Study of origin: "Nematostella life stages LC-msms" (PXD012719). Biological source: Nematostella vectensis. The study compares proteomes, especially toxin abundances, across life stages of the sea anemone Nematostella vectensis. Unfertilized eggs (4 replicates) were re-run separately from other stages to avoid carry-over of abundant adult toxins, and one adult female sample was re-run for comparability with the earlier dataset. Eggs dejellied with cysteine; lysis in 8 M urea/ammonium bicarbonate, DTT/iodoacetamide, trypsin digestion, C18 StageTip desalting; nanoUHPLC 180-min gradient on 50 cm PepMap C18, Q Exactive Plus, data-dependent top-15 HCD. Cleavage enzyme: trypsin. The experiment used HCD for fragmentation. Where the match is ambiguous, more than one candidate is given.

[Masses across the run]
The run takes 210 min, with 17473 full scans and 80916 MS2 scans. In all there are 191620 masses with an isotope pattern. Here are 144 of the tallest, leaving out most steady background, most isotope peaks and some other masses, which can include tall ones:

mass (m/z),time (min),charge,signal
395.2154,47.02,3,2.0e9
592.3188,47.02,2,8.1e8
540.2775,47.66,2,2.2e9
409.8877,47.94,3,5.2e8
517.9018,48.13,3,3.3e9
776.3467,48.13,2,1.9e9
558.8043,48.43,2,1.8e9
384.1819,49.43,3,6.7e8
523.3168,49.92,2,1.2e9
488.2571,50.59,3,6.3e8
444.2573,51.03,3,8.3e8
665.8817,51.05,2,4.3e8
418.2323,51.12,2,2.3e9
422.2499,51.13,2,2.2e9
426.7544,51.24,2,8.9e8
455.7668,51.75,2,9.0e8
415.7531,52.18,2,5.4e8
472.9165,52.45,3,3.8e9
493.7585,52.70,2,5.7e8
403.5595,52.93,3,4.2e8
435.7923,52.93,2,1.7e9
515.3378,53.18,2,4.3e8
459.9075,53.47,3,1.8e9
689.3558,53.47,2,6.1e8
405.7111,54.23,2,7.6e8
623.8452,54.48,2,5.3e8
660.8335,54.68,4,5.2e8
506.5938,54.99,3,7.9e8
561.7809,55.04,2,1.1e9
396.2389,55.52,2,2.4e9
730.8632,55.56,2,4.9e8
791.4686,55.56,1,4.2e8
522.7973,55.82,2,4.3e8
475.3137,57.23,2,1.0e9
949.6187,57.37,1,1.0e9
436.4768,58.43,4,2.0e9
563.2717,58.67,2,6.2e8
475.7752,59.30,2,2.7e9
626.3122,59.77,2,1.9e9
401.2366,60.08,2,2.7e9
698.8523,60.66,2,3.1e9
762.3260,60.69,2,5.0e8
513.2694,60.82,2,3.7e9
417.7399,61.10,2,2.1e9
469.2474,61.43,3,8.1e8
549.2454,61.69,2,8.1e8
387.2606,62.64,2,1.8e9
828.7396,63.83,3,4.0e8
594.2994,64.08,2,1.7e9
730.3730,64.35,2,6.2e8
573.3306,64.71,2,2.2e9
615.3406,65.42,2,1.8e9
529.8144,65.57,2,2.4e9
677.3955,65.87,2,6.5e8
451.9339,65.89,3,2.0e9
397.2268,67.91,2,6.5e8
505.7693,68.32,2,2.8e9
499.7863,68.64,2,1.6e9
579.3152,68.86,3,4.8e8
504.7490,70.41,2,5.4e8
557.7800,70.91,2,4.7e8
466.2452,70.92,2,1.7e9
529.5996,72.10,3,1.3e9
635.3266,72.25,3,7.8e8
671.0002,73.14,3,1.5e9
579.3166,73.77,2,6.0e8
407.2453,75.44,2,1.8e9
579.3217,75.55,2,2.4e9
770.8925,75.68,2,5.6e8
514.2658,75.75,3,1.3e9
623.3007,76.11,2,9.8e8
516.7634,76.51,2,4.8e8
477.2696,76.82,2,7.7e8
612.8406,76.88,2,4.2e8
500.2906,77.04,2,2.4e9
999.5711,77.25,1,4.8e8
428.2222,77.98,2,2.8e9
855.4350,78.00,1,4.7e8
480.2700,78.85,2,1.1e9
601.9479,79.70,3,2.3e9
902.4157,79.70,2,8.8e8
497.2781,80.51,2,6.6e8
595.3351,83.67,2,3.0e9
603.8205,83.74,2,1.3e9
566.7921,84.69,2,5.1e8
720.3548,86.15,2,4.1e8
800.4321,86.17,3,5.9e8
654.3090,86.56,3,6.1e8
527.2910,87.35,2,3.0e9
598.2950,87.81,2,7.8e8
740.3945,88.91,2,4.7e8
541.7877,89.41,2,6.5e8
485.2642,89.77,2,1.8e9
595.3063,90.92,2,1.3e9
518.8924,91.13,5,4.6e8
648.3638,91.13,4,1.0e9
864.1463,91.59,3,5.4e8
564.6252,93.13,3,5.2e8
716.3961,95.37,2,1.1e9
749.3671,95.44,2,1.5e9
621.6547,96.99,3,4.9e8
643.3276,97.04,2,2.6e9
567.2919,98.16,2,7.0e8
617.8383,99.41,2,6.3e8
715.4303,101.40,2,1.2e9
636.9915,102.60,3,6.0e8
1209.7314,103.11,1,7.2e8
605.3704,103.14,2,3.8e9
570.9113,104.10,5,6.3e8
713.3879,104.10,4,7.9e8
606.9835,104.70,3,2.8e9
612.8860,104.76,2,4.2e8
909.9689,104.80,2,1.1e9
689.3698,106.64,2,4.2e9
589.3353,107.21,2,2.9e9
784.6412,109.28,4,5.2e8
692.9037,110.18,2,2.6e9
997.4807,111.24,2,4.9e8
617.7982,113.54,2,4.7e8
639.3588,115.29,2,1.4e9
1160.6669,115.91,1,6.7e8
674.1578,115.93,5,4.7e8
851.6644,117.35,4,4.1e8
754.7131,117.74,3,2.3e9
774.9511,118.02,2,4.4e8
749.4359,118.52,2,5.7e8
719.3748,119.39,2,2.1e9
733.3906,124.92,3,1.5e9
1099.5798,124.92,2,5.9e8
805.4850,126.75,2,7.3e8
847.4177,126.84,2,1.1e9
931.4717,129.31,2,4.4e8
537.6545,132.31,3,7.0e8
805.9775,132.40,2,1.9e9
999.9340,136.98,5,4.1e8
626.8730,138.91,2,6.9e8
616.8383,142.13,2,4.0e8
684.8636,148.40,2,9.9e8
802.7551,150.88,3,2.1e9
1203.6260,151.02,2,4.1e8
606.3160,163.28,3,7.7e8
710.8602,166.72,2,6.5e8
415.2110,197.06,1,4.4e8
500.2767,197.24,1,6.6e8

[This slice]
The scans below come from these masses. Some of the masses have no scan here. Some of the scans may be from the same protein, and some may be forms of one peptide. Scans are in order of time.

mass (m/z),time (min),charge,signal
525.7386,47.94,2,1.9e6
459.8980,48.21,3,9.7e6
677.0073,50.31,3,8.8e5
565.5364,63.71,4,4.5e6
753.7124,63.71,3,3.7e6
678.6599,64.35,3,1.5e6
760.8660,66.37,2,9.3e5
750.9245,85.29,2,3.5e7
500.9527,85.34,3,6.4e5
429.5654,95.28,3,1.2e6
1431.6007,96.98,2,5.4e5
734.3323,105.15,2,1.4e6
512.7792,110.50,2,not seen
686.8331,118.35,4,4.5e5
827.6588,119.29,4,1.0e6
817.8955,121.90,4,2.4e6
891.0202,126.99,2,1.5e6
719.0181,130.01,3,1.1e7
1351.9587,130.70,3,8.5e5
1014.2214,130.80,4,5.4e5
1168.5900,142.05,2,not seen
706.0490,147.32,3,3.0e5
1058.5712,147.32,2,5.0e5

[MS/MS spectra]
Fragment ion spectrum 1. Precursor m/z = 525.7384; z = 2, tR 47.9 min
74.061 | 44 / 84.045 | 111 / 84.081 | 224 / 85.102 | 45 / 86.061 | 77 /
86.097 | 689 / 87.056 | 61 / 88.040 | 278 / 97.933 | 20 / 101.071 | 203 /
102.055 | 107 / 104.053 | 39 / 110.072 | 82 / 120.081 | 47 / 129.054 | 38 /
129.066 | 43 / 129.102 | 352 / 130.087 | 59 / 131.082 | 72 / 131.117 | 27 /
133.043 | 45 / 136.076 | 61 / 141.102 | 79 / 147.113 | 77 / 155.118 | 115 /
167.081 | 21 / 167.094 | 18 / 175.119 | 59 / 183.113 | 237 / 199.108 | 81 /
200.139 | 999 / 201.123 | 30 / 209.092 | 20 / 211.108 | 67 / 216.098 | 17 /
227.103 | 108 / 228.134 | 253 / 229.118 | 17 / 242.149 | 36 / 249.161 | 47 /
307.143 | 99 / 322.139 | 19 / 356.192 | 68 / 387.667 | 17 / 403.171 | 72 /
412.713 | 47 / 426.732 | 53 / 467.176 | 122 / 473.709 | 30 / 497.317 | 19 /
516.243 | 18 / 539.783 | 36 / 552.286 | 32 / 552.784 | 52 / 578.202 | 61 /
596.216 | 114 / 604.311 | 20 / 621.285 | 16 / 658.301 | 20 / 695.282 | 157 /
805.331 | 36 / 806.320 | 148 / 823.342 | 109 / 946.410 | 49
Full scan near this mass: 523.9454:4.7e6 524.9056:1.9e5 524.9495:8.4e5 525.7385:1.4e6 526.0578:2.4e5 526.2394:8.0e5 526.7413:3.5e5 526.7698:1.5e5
Likeliest peptide: NIQVEC(cam)C(cam)K
Confidence in the match: 0.99
Runners-up: none
Fragment matches: a2 200.139 | immonium L/I 86.097 | y1-H2O 129.102 | b2 228.134 | immonium K-NH3 84.081 | immonium Q 101.071 | y5 695.282 | y6-NH3 806.320 | y3 467.176 | y4 596.216 | immonium E-H2O 84.045 | y6 823.342 | immonium E 102.055 | y2 307.143 | y1 147.113 | y6-H2O++ 403.171 | b3 356.192 | b2-NH3 211.108 | a1 87.056 | y4-H2O 578.202 | y1-NH3 130.087 | immonium C(cam) 133.043 | int IQ 242.149 | y6-H2O 805.331 | int VE-CO 201.123 | int VE 229.118

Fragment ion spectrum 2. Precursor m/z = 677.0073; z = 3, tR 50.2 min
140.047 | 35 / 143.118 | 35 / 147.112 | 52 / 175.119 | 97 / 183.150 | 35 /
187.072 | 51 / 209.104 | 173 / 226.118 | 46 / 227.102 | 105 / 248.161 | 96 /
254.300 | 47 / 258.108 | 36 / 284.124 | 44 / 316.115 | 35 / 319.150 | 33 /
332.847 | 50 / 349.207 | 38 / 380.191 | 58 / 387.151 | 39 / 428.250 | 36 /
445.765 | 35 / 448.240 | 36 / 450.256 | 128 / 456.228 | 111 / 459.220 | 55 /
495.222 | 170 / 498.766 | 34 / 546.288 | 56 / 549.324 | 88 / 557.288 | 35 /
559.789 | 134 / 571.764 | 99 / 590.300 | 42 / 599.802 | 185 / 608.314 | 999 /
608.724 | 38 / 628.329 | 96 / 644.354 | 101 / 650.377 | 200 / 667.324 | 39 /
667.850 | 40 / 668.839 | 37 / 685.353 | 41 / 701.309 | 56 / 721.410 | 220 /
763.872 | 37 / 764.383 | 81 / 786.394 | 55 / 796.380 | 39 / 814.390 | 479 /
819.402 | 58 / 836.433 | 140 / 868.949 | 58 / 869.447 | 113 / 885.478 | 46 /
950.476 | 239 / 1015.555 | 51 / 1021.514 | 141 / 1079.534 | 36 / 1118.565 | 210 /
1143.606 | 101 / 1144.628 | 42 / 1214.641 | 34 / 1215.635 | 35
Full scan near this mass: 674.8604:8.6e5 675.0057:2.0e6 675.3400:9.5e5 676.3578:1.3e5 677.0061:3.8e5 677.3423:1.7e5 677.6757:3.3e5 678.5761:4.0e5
Likeliest peptide: IKADEAGEPPANDATVTTTK
Confidence in the match: 0.99
Runners-up: none
Fragment matches: y12++ 608.314 | b8 814.390 | y9 950.476 | y7 721.410 | y11 1118.565 | y6 650.377 | y12-NH3++ 599.802 | int PPAND 495.222 | y10 1021.514 | y8 836.433 | y11++ 559.789 | y4 450.256 | b9++ 456.228 | int EP 227.102 | y2 248.161 | b6 628.329 | y5 549.324 | int PPAN 380.191 | y8-NH3 819.402 | a8 786.394 | y1 147.112 | int AD 187.072 | int GEP 284.124 | b7 685.353 | b8-H2O 796.380 | int ADEA 387.151 | y3 349.207 | b4 428.250 | int EAG 258.108 | b11 1079.534 | y12 1215.635 | b5 557.288 | int ADE 316.115

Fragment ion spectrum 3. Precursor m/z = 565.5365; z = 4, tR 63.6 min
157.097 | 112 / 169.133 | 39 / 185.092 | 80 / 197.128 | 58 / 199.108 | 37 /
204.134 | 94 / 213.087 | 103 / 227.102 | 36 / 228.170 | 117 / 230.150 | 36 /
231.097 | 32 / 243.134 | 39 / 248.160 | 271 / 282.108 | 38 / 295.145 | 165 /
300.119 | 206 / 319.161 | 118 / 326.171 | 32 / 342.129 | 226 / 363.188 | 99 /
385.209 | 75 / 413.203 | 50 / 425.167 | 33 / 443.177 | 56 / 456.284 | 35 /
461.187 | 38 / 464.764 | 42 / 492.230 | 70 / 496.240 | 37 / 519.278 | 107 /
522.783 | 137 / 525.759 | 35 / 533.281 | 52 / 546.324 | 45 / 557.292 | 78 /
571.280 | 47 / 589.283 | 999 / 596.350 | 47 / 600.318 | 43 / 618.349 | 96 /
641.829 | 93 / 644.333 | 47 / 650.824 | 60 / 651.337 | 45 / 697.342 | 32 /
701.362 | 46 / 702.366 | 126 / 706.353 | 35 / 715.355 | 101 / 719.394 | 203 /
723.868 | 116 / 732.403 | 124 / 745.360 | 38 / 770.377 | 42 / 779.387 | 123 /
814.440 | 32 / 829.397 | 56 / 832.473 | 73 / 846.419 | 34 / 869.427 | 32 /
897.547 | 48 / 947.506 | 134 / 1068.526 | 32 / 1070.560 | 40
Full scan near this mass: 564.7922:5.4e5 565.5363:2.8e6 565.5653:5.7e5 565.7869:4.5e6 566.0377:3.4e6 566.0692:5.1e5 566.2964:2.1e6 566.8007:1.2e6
Likeliest peptide: VKIDDEEKIETEQLPEDTK
Confidence in the match: 0.99
Runners-up: none
Fragment matches: y5 589.283 | y2 248.160 | int PED 342.129 | y5++ 295.145 | y6 702.366 | b13++ 779.387 | b2 228.170 | int ET-H2O 213.087 | b12++ 715.355 | y3 363.188 | b11-H2O++ 641.829 | y4 492.230 | b7 829.397 | int PEDT 443.177 | b10++ 600.318 | b13-H2O++ 770.377 | int IE 243.134 | int PE-CO 199.108 | int PE 227.102 | y2-H2O 230.150 | b4 456.284 | b12-H2O++ 706.353 | int ET 231.097

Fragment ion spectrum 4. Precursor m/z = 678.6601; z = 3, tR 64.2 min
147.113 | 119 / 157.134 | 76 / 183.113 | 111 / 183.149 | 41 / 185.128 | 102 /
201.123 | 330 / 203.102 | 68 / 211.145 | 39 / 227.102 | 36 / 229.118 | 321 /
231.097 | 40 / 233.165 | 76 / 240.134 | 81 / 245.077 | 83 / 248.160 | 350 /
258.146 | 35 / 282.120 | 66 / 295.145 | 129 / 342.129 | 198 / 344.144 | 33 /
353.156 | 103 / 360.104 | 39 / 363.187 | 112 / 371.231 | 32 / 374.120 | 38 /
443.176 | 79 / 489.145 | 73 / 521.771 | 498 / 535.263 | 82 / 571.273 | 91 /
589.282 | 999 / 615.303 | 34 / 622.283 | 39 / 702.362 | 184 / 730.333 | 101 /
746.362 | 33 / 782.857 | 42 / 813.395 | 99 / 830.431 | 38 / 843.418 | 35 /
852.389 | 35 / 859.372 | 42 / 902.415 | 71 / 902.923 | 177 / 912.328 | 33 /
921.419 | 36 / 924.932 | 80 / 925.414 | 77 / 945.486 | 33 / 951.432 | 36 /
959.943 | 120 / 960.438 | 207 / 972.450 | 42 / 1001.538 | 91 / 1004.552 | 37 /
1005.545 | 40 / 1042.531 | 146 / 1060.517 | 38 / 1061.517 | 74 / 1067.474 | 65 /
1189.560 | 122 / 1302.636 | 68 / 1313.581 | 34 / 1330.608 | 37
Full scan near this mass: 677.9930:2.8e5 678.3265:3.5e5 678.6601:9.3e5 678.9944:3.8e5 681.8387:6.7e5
Likeliest peptide: IDDEEKIETEQLPEDTK picked at isotope +2
Confidence in the match: 0.99
Runners-up: none
Fragment matches: y5 589.282 | y2 248.160 | a2 201.123 | b2 229.118 | y16++ M+1 960.438 | int PED 342.129 | y6 702.362 | y15++ M+1 902.923 | y5++ 295.145 | y10 1189.560 | y16++ 959.943 | y1 147.113 | y3 363.187 | b6 730.333 | y7-NH3 813.395 | y5-H2O 571.273 | int DE 245.077 | int EK-H2O 240.134 | int PEDT 443.176 | y9 M+1 1061.517 | int DDEE 489.145 | y15++ 902.415 | y11 1302.636 | int ET-CO 203.102 | b8 972.450 | int LP-CO 183.149 | int ET 231.097 | int DDE 360.104 | int LP 211.145 | y7 830.431 | y9 1060.517 | int DEE 374.120 | b11 1330.608 | int PE 227.102 | y16-NH3++ 951.432 | int EK 258.146 | b7 843.418 | b11-NH3 1313.581 | b3 344.144 | int EKI 371.231

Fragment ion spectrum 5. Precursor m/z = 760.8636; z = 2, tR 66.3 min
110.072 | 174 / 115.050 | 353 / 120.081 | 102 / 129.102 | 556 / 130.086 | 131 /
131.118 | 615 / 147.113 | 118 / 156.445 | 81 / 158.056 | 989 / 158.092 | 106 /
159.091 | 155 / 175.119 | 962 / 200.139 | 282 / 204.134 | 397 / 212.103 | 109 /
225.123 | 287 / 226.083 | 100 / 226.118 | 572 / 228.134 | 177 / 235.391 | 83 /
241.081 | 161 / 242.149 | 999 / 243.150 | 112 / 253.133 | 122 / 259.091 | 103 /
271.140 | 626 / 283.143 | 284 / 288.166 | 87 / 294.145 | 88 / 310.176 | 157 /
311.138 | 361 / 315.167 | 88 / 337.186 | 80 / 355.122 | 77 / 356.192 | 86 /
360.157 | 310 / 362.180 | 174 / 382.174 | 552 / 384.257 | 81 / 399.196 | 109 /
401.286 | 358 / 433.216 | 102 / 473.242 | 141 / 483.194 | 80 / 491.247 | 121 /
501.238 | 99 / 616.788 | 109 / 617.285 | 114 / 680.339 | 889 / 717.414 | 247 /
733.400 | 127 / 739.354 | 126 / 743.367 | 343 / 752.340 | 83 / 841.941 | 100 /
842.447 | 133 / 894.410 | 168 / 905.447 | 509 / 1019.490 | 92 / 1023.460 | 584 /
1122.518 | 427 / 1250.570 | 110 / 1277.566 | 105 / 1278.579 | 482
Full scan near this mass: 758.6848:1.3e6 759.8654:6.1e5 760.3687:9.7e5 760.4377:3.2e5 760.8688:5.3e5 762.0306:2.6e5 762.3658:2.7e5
Likeliest peptide: (carb)-NIQVEC(cam)C(cam)KLEGK
Confidence in the match: 0.75
Runners-up: none
Fragment matches: b1 158.056 | b2 271.140 | y8 1023.460 | y1-H2O 129.102 | b3-NH3 382.174 | y9 1122.518 | y2 204.134 | y7 894.410 | y1-NH3 130.086 | b2-H2O 253.133 | y1 147.113 | y10-NH3++ 617.285 | y10 1250.570 | y10-H2O++ 616.788 | b3 399.196 | y3-H2O 315.167 | prec-NH3++ 752.340

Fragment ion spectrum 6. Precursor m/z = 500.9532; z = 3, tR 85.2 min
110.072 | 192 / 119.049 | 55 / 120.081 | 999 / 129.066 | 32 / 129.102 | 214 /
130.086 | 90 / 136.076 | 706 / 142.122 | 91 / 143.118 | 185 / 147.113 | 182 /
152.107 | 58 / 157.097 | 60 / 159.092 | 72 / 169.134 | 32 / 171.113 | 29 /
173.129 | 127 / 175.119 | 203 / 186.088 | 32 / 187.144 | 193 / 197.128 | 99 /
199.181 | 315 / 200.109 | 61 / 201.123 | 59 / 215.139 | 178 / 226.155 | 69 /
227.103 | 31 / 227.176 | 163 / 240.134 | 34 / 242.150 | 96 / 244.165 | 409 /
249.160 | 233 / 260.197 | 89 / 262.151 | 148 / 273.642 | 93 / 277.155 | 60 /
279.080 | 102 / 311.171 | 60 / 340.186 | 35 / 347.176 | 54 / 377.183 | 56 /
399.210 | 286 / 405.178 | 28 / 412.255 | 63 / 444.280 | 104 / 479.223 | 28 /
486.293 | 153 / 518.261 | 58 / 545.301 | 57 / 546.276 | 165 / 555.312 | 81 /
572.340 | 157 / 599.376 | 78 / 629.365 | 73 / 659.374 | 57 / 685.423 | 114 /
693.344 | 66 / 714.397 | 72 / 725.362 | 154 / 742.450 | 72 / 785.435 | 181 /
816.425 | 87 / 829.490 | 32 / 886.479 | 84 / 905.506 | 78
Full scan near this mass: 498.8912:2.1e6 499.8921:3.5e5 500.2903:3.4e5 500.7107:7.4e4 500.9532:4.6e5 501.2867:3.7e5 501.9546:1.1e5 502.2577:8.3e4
Likeliest peptide: LIGQPSGYIQSLPK
Confidence in the match: 0.99
Runners-up: none
Fragment matches: immonium Y 136.076 | y2 244.165 | a2 199.181 | y1-H2O 129.102 | y1 147.113 | b2 227.176 | y5 572.340 | y6 685.423 | y4 444.280 | y1-NH3 130.086 | b8 816.425 | y5-NH3 555.312 | y8 905.506 | y2-H2O 226.155 | b4 412.255 | int PSGYI 518.261 | y10++ 545.301 | int PSGY 405.178

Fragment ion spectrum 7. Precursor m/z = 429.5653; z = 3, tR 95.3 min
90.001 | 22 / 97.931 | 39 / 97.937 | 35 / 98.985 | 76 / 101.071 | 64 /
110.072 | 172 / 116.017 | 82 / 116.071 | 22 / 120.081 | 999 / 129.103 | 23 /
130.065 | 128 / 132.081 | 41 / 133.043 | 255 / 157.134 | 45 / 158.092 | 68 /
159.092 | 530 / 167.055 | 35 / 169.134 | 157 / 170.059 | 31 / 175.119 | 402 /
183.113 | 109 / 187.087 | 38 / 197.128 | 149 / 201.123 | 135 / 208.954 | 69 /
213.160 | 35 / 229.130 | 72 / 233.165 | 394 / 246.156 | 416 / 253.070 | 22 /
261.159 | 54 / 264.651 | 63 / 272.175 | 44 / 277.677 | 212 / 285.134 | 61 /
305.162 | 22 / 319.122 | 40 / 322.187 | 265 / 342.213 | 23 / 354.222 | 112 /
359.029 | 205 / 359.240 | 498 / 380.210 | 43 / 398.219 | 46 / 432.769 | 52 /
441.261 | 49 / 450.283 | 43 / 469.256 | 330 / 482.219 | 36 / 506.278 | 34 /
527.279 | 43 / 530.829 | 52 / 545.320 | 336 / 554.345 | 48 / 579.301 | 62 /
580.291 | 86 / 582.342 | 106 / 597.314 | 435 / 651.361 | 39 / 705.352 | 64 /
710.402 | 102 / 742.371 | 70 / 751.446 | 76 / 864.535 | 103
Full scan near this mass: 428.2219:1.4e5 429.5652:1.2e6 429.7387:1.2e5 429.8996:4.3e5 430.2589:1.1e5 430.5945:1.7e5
Likeliest peptide: ALHFIC(cam)WLAR
Confidence in the match: 0.99
Runners-up: none
Fragment matches: immonium F 120.081 | immonium W 159.092 | y3 359.240 | y2 246.156 | y1 175.119 | int FI-CO 233.165 | y4 545.320 | b4 469.256 | b3 322.187 | immonium C(cam) 133.043 | immonium H 110.072 | b5 582.342 | y2-NH3 229.130 | b6 742.371 | y1-NH3 158.092 | y5 705.352 | y4-NH3++ 264.651 | int HF 285.134 | int FI 261.159 | a4 441.261 | a5 554.345 | int LHF 398.219 | a2 157.134 | y3-NH3 342.213

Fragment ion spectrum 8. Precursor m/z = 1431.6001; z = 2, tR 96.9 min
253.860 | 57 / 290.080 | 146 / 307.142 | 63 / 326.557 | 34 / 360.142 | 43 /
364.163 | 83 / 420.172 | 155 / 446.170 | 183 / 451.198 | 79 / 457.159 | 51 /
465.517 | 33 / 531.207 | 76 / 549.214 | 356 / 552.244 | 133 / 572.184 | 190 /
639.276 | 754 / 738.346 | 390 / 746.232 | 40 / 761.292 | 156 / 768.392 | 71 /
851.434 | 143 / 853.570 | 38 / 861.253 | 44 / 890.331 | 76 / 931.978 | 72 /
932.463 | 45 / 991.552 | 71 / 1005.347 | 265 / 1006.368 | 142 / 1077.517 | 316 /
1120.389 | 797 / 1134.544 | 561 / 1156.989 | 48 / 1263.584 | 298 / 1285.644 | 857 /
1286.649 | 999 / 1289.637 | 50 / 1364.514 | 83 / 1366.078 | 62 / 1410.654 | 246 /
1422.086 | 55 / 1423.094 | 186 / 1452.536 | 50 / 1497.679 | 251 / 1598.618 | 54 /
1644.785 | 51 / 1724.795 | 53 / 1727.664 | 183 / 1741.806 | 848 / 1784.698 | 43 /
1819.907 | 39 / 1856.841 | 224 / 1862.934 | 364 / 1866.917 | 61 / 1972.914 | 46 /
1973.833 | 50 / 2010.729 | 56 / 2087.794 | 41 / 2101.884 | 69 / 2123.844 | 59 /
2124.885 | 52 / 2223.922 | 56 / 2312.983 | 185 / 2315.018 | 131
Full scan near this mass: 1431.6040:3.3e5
Likeliest peptide: MKC(cam)EPDEDDPFSFEGPEIVSTSGC(cam)K picked at isotope +1
Confidence in the match: 0.99
Runners-up: none
Fragment matches: y16 1741.806 | b9 1120.389 | y6 639.276 | y11 1134.544 | y7 738.346 | b4 549.214 | y10 1077.517 | y12 1263.584 | b8 1005.347 | y14 1497.679 | y13 1410.654 | y17 1856.841 | int PDEDD 572.184 | y21 2312.983 | b14 1727.664 | b6 761.292 | b3 420.172 | int C(cam)E 290.080 | y8 851.434 | y5 552.244 | b11 1364.514 | y3 364.163 | y4 451.198 | b7 890.331 | b4-H2O 531.207 | y2 307.142 | b18 2123.844 | prec-H2O++ 1422.086 | b13 1598.618 | y16-NH3 1724.795 | int PDED 457.159 | y15 1644.785 | y21++ 1156.989 | b15 1784.698

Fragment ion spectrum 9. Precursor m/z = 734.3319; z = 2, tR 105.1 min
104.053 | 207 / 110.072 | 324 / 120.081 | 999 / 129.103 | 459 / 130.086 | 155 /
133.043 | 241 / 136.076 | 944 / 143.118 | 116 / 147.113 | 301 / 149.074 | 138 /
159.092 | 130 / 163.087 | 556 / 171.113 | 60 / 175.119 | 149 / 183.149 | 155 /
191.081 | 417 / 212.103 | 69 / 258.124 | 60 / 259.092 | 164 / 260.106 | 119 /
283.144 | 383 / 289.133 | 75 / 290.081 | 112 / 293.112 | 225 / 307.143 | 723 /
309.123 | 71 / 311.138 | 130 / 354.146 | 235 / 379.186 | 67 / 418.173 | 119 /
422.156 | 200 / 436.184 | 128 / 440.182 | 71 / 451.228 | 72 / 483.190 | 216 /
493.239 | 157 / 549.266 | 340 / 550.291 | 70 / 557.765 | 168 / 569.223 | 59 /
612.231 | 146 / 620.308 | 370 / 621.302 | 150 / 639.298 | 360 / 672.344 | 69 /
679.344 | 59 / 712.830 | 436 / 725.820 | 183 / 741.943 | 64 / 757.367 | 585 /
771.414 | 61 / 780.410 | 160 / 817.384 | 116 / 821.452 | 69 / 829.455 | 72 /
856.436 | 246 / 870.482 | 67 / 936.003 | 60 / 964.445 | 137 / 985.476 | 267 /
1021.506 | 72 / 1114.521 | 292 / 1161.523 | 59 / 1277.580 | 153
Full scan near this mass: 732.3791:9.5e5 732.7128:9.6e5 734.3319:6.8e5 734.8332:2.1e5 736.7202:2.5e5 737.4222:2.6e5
Likeliest peptide: (carb)-FYEEVHALEC(cam)K
Confidence in the match: 0.90
Runners-up: none
Fragment matches: immonium F 120.081 | immonium Y 136.076 | y2 307.143 | y6 757.367 | a1 163.087 | y1-H2O 129.103 | b1 191.081 | y5 620.308 | y10++ 639.298 | y4 549.266 | immonium H 110.072 | y1 147.113 | y9 1114.521 | y8 985.476 | y7 856.436 | immonium C(cam) 133.043 | b2 354.146 | int YE 293.112 | b3 483.190 | int YEE 422.156 | prec-NH3++ 725.820 | y9++ 557.765 | int EE 259.092 | y8++ 493.239 | y1-NH3 130.086 | y10 1277.580 | b4 612.231 | y3 436.184 | y3-H2O 418.173 | int EC(cam) 290.081 | y2-H2O 289.133 | int HALE 451.228 | y6++ 379.186 | b9 1161.523

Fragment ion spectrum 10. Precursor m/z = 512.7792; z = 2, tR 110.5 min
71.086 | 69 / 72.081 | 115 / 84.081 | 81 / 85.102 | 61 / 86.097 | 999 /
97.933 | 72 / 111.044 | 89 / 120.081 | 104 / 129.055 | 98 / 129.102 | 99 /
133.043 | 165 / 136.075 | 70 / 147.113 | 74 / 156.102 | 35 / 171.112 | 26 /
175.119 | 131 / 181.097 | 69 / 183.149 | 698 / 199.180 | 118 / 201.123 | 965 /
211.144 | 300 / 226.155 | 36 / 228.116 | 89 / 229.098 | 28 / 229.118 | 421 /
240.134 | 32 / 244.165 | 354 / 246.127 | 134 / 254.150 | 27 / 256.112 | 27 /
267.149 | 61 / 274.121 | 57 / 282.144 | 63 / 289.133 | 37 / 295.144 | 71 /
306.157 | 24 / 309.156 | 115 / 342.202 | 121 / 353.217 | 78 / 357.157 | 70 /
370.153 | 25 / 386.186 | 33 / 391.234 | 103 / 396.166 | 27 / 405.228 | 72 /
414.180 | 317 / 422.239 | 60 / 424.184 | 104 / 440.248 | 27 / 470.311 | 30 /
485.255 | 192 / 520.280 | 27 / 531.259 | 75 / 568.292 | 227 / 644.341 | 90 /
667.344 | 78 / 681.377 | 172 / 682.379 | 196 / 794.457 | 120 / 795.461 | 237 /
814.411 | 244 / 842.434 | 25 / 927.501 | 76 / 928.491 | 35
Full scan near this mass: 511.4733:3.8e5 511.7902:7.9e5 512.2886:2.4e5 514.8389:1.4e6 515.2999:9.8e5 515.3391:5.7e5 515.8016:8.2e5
Likeliest peptide: PLFFEFPK
Confidence in the match: 0.99
Runners-up: none
Fragment matches: immonium L/I 86.097 | a2 183.149 | y2 244.165 | b2 211.144 | y6 814.411 | immonium F 120.081 | int FFE 424.184 | y3 391.234 | y1-H2O 129.102 | immonium K-NH3 84.081 | y5 667.344 | y7 927.501 | y1 147.113 | y2-H2O 226.155 | y4 520.280

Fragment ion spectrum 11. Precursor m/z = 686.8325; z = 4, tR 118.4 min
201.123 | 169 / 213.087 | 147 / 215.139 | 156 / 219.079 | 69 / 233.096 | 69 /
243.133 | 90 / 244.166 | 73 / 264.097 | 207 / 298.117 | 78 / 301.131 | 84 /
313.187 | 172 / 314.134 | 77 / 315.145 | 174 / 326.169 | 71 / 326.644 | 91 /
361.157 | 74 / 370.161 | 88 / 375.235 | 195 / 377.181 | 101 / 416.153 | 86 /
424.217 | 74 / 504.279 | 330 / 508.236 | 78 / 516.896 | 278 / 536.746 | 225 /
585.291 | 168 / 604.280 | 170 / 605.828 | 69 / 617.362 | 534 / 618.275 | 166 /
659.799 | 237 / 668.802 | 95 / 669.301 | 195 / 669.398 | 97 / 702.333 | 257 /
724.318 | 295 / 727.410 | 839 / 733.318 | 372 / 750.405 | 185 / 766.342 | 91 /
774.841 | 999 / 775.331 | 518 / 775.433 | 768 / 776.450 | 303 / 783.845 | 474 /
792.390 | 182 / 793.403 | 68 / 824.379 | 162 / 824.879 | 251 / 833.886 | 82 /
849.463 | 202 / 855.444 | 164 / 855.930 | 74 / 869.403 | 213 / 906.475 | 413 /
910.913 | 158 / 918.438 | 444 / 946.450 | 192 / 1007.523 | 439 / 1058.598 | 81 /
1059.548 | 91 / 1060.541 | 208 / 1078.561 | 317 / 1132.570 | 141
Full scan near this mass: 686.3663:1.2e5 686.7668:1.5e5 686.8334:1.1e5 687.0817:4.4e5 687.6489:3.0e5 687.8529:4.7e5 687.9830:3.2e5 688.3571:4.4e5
Likeliest peptide: HYDVHSLYGYTETVATMSALESIR picked at isotope +1
Confidence in the match: 0.99
Runners-up: none
Fragment matches: b13-H2O++ 774.841 | y7 775.433 | y5 617.362 | b13++ 783.845 | y9 1007.523 | y8 906.475 | b12++ 733.318 | y4 504.279 | y10 1078.561 | b12-H2O++ 724.318 | b14-H2O++ M+1 824.879 | b11-H2O++ 659.799 | b9++ 536.746 | y23+++ 869.403 | y10-H2O 1060.541 | y3 375.235 | b11++ M+1 669.301 | y17++ 946.450 | int SL 201.123 | b10++ 618.275 | b14-H2O++ 824.379 | int LE-CO 215.139 | b11++ 668.802 | b5++ 326.644 | int LE 243.133 | b6++ 370.161 | b3 416.153 | b2 301.131 | b8++ 508.236 | y16-H2O++ 855.930 | b6-H2O++ 361.157 | int MS 219.079 | int TM 233.096

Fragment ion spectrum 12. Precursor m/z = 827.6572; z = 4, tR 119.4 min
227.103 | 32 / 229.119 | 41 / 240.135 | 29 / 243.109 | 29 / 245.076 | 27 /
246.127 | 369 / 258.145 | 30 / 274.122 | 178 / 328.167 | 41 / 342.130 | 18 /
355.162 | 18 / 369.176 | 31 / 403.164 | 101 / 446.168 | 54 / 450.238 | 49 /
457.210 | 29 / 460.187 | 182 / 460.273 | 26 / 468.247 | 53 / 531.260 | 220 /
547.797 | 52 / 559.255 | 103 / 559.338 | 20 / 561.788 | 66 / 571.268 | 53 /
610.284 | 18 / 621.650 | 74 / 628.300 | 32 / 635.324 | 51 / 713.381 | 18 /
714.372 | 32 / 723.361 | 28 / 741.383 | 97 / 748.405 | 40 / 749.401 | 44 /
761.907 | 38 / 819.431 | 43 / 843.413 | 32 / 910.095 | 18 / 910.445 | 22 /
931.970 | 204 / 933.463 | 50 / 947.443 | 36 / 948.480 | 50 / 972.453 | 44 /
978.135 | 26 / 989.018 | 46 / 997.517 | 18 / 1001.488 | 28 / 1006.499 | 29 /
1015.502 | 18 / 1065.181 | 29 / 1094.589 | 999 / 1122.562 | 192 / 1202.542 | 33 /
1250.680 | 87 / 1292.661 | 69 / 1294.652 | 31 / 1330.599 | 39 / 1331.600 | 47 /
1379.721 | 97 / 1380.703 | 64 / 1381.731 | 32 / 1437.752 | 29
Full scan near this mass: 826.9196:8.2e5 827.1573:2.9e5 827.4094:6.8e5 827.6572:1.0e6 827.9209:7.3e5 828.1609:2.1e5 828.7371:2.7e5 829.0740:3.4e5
Likeliest peptide: IDDEEKIETEQLPEDTKGIPEFWLTAMK picked at isotope +2
Confidence in the match: 0.80
Runners-up: IDDEEKIETEQ(deam)LPEDTKGIPEFWLTAMK picked at isotope +1 (prob. 0.10)
Fragment matches under the best match: y16++ 931.970 | y9 1122.562 | y16+++ 621.650 | y11 1292.661 | y9++ 561.788 | y4 450.238 | b11 M+1 1331.600 | y6 749.401 | b8 972.453 | b2 229.119 | b11 1330.599 | b10 1202.542 | b7 843.413

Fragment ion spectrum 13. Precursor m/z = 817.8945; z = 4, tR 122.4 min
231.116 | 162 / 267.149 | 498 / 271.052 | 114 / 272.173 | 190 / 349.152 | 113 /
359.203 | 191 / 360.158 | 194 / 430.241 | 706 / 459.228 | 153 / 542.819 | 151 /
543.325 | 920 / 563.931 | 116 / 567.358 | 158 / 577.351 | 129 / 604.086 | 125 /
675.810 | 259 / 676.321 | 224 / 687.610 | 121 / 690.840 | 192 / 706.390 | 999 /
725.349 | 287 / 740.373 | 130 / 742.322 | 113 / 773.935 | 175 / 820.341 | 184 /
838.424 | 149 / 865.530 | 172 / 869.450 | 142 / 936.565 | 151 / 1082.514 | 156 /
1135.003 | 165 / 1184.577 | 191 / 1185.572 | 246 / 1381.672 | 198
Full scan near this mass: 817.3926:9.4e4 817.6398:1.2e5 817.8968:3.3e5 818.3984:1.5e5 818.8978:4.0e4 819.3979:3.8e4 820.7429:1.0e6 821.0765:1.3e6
Likeliest peptide: FFPNLEDKVEYFDVGSPVSNNYYIASPR picked at isotope +1
Confidence in the match: 0.60
Runners-up: FFPN(deam)LEDKVEYFDVGSPVSNNYYIASPR (prob. 0.20)
Fragment matches under the best match: y6 706.390 | y5 543.325 | y4 430.241 | a2 267.149 | y13-H2O++ 725.349 | y10 M+1 1185.572 | y24++ 1381.672 | y12++ 690.840 | y3 359.203 | y10 1184.577 | y2 272.173 | y7 869.450

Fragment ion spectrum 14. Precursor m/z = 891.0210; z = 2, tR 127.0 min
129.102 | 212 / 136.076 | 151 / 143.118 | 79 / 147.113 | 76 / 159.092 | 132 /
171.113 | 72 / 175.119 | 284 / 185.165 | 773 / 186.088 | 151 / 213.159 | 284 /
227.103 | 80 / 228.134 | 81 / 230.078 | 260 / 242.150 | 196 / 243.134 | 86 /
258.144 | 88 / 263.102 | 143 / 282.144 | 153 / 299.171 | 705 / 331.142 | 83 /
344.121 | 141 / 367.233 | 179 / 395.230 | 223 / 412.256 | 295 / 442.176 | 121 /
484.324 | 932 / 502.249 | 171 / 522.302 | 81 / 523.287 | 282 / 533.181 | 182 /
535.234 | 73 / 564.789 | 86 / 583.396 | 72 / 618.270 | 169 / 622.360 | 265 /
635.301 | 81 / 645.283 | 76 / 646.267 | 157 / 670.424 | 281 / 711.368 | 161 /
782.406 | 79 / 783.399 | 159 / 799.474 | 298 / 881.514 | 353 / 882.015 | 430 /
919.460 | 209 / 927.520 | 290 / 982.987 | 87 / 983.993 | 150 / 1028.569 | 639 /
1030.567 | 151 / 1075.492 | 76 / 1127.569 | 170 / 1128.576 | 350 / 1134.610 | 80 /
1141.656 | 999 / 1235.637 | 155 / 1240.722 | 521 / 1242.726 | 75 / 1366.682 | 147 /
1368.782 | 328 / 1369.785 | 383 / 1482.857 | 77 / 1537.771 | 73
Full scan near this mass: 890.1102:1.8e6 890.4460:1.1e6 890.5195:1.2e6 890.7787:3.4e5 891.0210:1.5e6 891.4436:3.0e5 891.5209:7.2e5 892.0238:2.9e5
Likeliest peptide: QGLLQVLTQESVPLVR picked at isotope +1
Confidence in the match: 0.99
Runners-up: none
Fragment matches: y10 1141.656 | y4 484.324 | int VL-CO 185.165 | b3 299.171 | y9 1028.569 | y11 1240.722 | prec-NH3++ 882.015 | y12 M+1 1369.785 | prec-H2O++ 881.514 | y12 1368.782 | y7 799.474 | b4 412.256 | y8 927.520 | int VL 213.159 | y1 175.119 | b5-NH3 523.287 | y6 670.424 | b6-NH3 622.360 | b4-NH3 395.230 | int LQ 242.150 | b3-NH3 282.144 | b2 186.088 | b5-H2O 522.302 | int QV 228.134 | int GL-CO 143.118 | int GL 171.113 | y5 583.396

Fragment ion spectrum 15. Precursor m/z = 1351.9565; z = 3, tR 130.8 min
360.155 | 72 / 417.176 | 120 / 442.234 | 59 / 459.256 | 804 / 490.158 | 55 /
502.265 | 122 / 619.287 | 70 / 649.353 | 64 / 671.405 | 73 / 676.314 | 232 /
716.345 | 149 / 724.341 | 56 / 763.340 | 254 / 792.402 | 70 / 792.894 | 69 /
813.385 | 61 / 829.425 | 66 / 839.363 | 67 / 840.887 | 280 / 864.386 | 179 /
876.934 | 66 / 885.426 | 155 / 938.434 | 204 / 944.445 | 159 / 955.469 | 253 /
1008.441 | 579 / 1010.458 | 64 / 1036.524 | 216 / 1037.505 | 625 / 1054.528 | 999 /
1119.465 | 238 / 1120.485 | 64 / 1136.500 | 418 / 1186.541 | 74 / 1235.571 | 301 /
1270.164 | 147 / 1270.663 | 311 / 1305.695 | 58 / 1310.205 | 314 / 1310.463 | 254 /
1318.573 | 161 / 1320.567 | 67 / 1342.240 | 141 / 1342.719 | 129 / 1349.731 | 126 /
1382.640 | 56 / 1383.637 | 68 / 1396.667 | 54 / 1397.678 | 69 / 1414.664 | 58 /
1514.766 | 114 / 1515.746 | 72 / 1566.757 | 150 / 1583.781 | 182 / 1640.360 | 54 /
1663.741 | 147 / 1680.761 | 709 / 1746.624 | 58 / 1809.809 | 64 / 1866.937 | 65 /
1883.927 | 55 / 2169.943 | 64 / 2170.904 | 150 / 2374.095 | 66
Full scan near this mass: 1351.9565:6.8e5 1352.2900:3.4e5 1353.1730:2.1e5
Likeliest peptide: QISQFHDVVPFDGLWIDMNEPSNFVQGSTSGC(cam)PNTK picked at isotope +2
Confidence in the match: 0.60
Runners-up: QISQFHDVVPFDGLWIDMN(deam)EPSNFVQGSTSGC(cam)PNTK picked at isotope +1 (prob. 0.25)
Fragment matches under the best match: b9 1054.528 | y4 459.256 | y16 1680.761 | b9-NH3 1037.505 | y10 1008.441 | y11 1136.500 | y12 1235.571 | y16++ 840.887 | y7 763.340 | b8 955.469 | y11-NH3 1119.465 | y6 676.314 | b9-H2O 1036.524 | b8-NH3 938.434 | b14 1583.781 | y8 864.386 | b15++ 885.426 | b14-NH3 1566.757 | int PFDGLW 716.345 | y16-NH3 1663.741 | int PFDG 417.176 | b20++ 1186.541 | int PFD 360.155 | b14++ 792.402 | y5 619.287 | b12-NH3 M+1 1397.678 | y13 M+1 1383.637 | b7-NH3 839.363 | b15-NH3++ 876.934 | y17 1809.809 | y20 2169.943 | y4-NH3 442.234 | b6-NH3 724.341 | y13 1382.640 | int DMNE 490.158 | b12-NH3 1396.667

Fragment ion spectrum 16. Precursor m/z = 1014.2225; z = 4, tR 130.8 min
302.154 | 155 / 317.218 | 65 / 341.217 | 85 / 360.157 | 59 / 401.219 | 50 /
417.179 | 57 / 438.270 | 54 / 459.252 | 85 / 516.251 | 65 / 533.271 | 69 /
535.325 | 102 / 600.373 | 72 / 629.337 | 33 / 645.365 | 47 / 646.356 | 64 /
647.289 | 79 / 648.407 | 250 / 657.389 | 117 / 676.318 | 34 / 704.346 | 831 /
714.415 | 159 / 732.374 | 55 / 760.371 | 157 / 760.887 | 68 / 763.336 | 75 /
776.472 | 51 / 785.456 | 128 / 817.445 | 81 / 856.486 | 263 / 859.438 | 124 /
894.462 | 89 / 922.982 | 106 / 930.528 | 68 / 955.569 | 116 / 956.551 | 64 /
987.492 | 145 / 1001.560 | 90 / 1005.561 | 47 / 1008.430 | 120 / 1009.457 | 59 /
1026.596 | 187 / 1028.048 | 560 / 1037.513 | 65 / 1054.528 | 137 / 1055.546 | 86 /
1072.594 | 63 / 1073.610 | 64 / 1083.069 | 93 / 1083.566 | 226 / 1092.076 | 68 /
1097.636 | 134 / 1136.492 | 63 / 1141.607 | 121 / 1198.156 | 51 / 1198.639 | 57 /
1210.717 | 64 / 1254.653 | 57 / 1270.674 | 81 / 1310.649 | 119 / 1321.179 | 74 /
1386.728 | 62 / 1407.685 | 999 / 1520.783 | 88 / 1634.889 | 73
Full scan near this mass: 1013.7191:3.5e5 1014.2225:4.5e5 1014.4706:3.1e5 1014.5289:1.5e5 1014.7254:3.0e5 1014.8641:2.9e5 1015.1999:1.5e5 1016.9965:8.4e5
Likeliest peptide: QISQFHDVVPFDGLWIDMNEPSNFVQGSTSGC(cam)PNTK picked at isotope +2
Confidence in the match: 0.55
Runners-up: none
Fragment matches: b9 1054.528 | y10 1008.430 | y4 459.252 | y7 763.336 | b9-NH3 1037.513 | y11 1136.492 | prec-NH3++++ 1009.457

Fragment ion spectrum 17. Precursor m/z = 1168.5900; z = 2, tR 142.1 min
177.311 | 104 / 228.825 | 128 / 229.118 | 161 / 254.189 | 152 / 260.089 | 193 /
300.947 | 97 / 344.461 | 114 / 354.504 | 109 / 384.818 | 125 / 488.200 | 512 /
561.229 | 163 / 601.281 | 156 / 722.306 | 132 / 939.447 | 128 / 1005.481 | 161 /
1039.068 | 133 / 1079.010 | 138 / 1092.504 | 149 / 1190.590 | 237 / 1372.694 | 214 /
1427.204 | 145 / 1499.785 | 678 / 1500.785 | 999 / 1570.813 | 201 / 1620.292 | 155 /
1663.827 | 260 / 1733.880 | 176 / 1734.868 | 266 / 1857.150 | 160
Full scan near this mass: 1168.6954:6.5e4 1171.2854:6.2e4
Likeliest peptide: SGDIDIYAPLVVSGAGFFNTYK picked at isotope +2
Confidence in the match: 0.90
Runners-up: none
Fragment matches: y14 M+1 1500.785 | y14 1499.785 | b5 488.200 | y11 1190.590 | y15 1570.813 | b3 260.089 | y16 1733.880 | b6 601.281

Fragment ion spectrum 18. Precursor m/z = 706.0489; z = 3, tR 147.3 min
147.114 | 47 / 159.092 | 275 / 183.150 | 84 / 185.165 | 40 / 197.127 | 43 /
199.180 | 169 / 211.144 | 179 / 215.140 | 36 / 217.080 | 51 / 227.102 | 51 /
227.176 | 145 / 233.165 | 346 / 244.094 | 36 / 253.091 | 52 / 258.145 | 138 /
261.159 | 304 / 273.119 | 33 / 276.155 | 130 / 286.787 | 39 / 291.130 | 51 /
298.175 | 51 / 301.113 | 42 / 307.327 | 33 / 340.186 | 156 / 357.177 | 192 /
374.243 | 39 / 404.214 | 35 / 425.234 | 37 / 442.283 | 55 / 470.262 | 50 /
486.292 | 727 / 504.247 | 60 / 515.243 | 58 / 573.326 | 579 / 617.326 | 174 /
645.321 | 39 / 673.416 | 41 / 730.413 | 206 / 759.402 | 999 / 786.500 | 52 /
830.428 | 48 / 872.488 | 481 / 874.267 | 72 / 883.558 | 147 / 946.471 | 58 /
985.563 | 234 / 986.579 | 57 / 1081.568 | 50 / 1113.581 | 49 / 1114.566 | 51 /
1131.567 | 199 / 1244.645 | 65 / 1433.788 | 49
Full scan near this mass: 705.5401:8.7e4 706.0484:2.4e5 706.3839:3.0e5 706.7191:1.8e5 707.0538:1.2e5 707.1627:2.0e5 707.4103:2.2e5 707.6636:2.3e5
Likeliest peptide: FLIDQITDGQLLWSPLEK
Confidence in the match: 0.99
Runners-up: none
Fragment matches: y6 759.402 | y4 486.292 | y5 573.326 | y7 872.488 | a2 233.165 | b2 261.159 | immonium W 159.092 | y8 985.563 | b6 730.413 | b10 1131.567 | int IDQ 357.177 | int PL 211.144 | b5 617.326 | int LI-CO 199.180 | int PLE 340.186 | int LI 227.176 | y2-H2O 258.145 | y2 276.155 | int PL-CO 183.150 | b11 1244.645 | int TD 217.080 | int SPL 298.175 | int LIDQ 470.262 | y1 147.114 | int IT-H2O 197.127 | int DGQ 301.113 | b3 374.243 | int DQ 244.094 | int IT 215.140

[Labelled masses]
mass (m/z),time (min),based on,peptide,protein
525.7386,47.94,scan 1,NIQVEC(cam)C(cam)K,Nucleosome assembly protein 1-like 1 (A7RZK7)
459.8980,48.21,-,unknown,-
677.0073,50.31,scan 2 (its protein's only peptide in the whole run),IKADEAGEPPANDATVTTTK,Uncharacterized protein (A7T3R0) (rests on one peptide)
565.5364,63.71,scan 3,VKIDDEEKIETEQLPEDTK,Nucleosome assembly protein 1-like 1 (A7RZK7)
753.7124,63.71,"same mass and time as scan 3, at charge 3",VKIDDEEKIETEQLPEDTK,Nucleosome assembly protein 1-like 1 (A7RZK7)
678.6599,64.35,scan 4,IDDEEKIETEQLPEDTK picked at isotope +2,Nucleosome assembly protein 1-like 1 (A7RZK7)
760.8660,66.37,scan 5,(carb)-NIQVEC(cam)C(cam)KLEGK (uncertain),"Nucleosome assembly protein 1-like 1 (A7RZK7), if the peptide is right"
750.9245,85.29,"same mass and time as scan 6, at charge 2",LIGQPSGYIQSLPK,Nucleosome assembly protein 1-like 1 (A7RZK7)
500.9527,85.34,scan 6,LIGQPSGYIQSLPK,Nucleosome assembly protein 1-like 1 (A7RZK7)
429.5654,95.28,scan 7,ALHFIC(cam)WLAR,Importin N-terminal domain-containing protein (A7T0R7)
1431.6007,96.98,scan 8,MKC(cam)EPDEDDPFSFEGPEIVSTSGC(cam)K picked at isotope +1,Nucleosome assembly protein 1-like 1 (A7RZK7)
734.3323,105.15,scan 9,(carb)-FYEEVHALEC(cam)K,Nucleosome assembly protein 1-like 1 (A7RZK7)
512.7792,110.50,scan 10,PLFFEFPK,P-type domain-containing protein (A7S392)
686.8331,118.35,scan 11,HYDVHSLYGYTETVATMSALESIR picked at isotope +1,P-type domain-containing protein (A7S392)
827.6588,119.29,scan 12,IDDEEKIETEQLPEDTKGIPEFWLTAMK picked at isotope +2 (uncertain),Nucleosome assembly protein 1-like 1 (A7RZK7)
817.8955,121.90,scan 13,FFPNLEDKVEYFDVGSPVSNNYYIASPR picked at isotope +1 (uncertain),"All-trans-retinol 13,14-reductase (A7RY06), if the peptide is right"
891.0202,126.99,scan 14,QGLLQVLTQESVPLVR picked at isotope +1,Importin N-terminal domain-containing protein (A7T0R7)
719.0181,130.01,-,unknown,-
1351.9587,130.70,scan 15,QISQFHDVVPFDGLWIDMNEPSNFVQGSTSGC(cam)PNTK picked at isotope +2 (uncertain),P-type domain-containing protein (A7S392)
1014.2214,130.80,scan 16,QISQFHDVVPFDGLWIDMNEPSNFVQGSTSGC(cam)PNTK picked at isotope +2 (uncertain),"P-type domain-containing protein (A7S392), if the peptide is right"
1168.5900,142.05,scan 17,SGDIDIYAPLVVSGAGFFNTYK picked at isotope +2,"All-trans-retinol 13,14-reductase (A7RY06)"
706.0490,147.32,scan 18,FLIDQITDGQLLWSPLEK,"All-trans-retinol 13,14-reductase (A7RY06)"
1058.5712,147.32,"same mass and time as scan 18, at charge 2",FLIDQITDGQLLWSPLEK,"All-trans-retinol 13,14-reductase (A7RY06)"

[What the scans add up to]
- Scans 1, 3, 4, 6, 8, 9 and 12: 7 peptides of Nucleosome assembly protein 1-like 1 (NEMVEDRAFT_v1g236778, A7RZK7). These scans cover residues 48-61, 72-79, 84-94, 155-184 and 253-277 of its 412 residues. Scan 5 may belong here too.
- Scans 7 and 14: 2 peptides of Importin N-terminal domain-containing protein (NEMVEDRAFT_v1g248390, A7T0R7). These scans cover residues 80-95 and 266-275 of its 1107 residues.
- Scans 10, 11 and 15: 3 peptides of P-type domain-containing protein (NEMVEDRAFT_v1g165897, A7S392). These scans cover residues 429-464, 495-518 and 653-660 of its 796 residues. Scan 16 may belong here too.
- Scans 17 and 18: 2 peptides of All-trans-retinol 13,14-reductase (NEMVEDRAFT_v1g183264, A7RY06). These scans cover residues 152-169 and 359-380 of its 626 residues. Scan 13 may belong here too.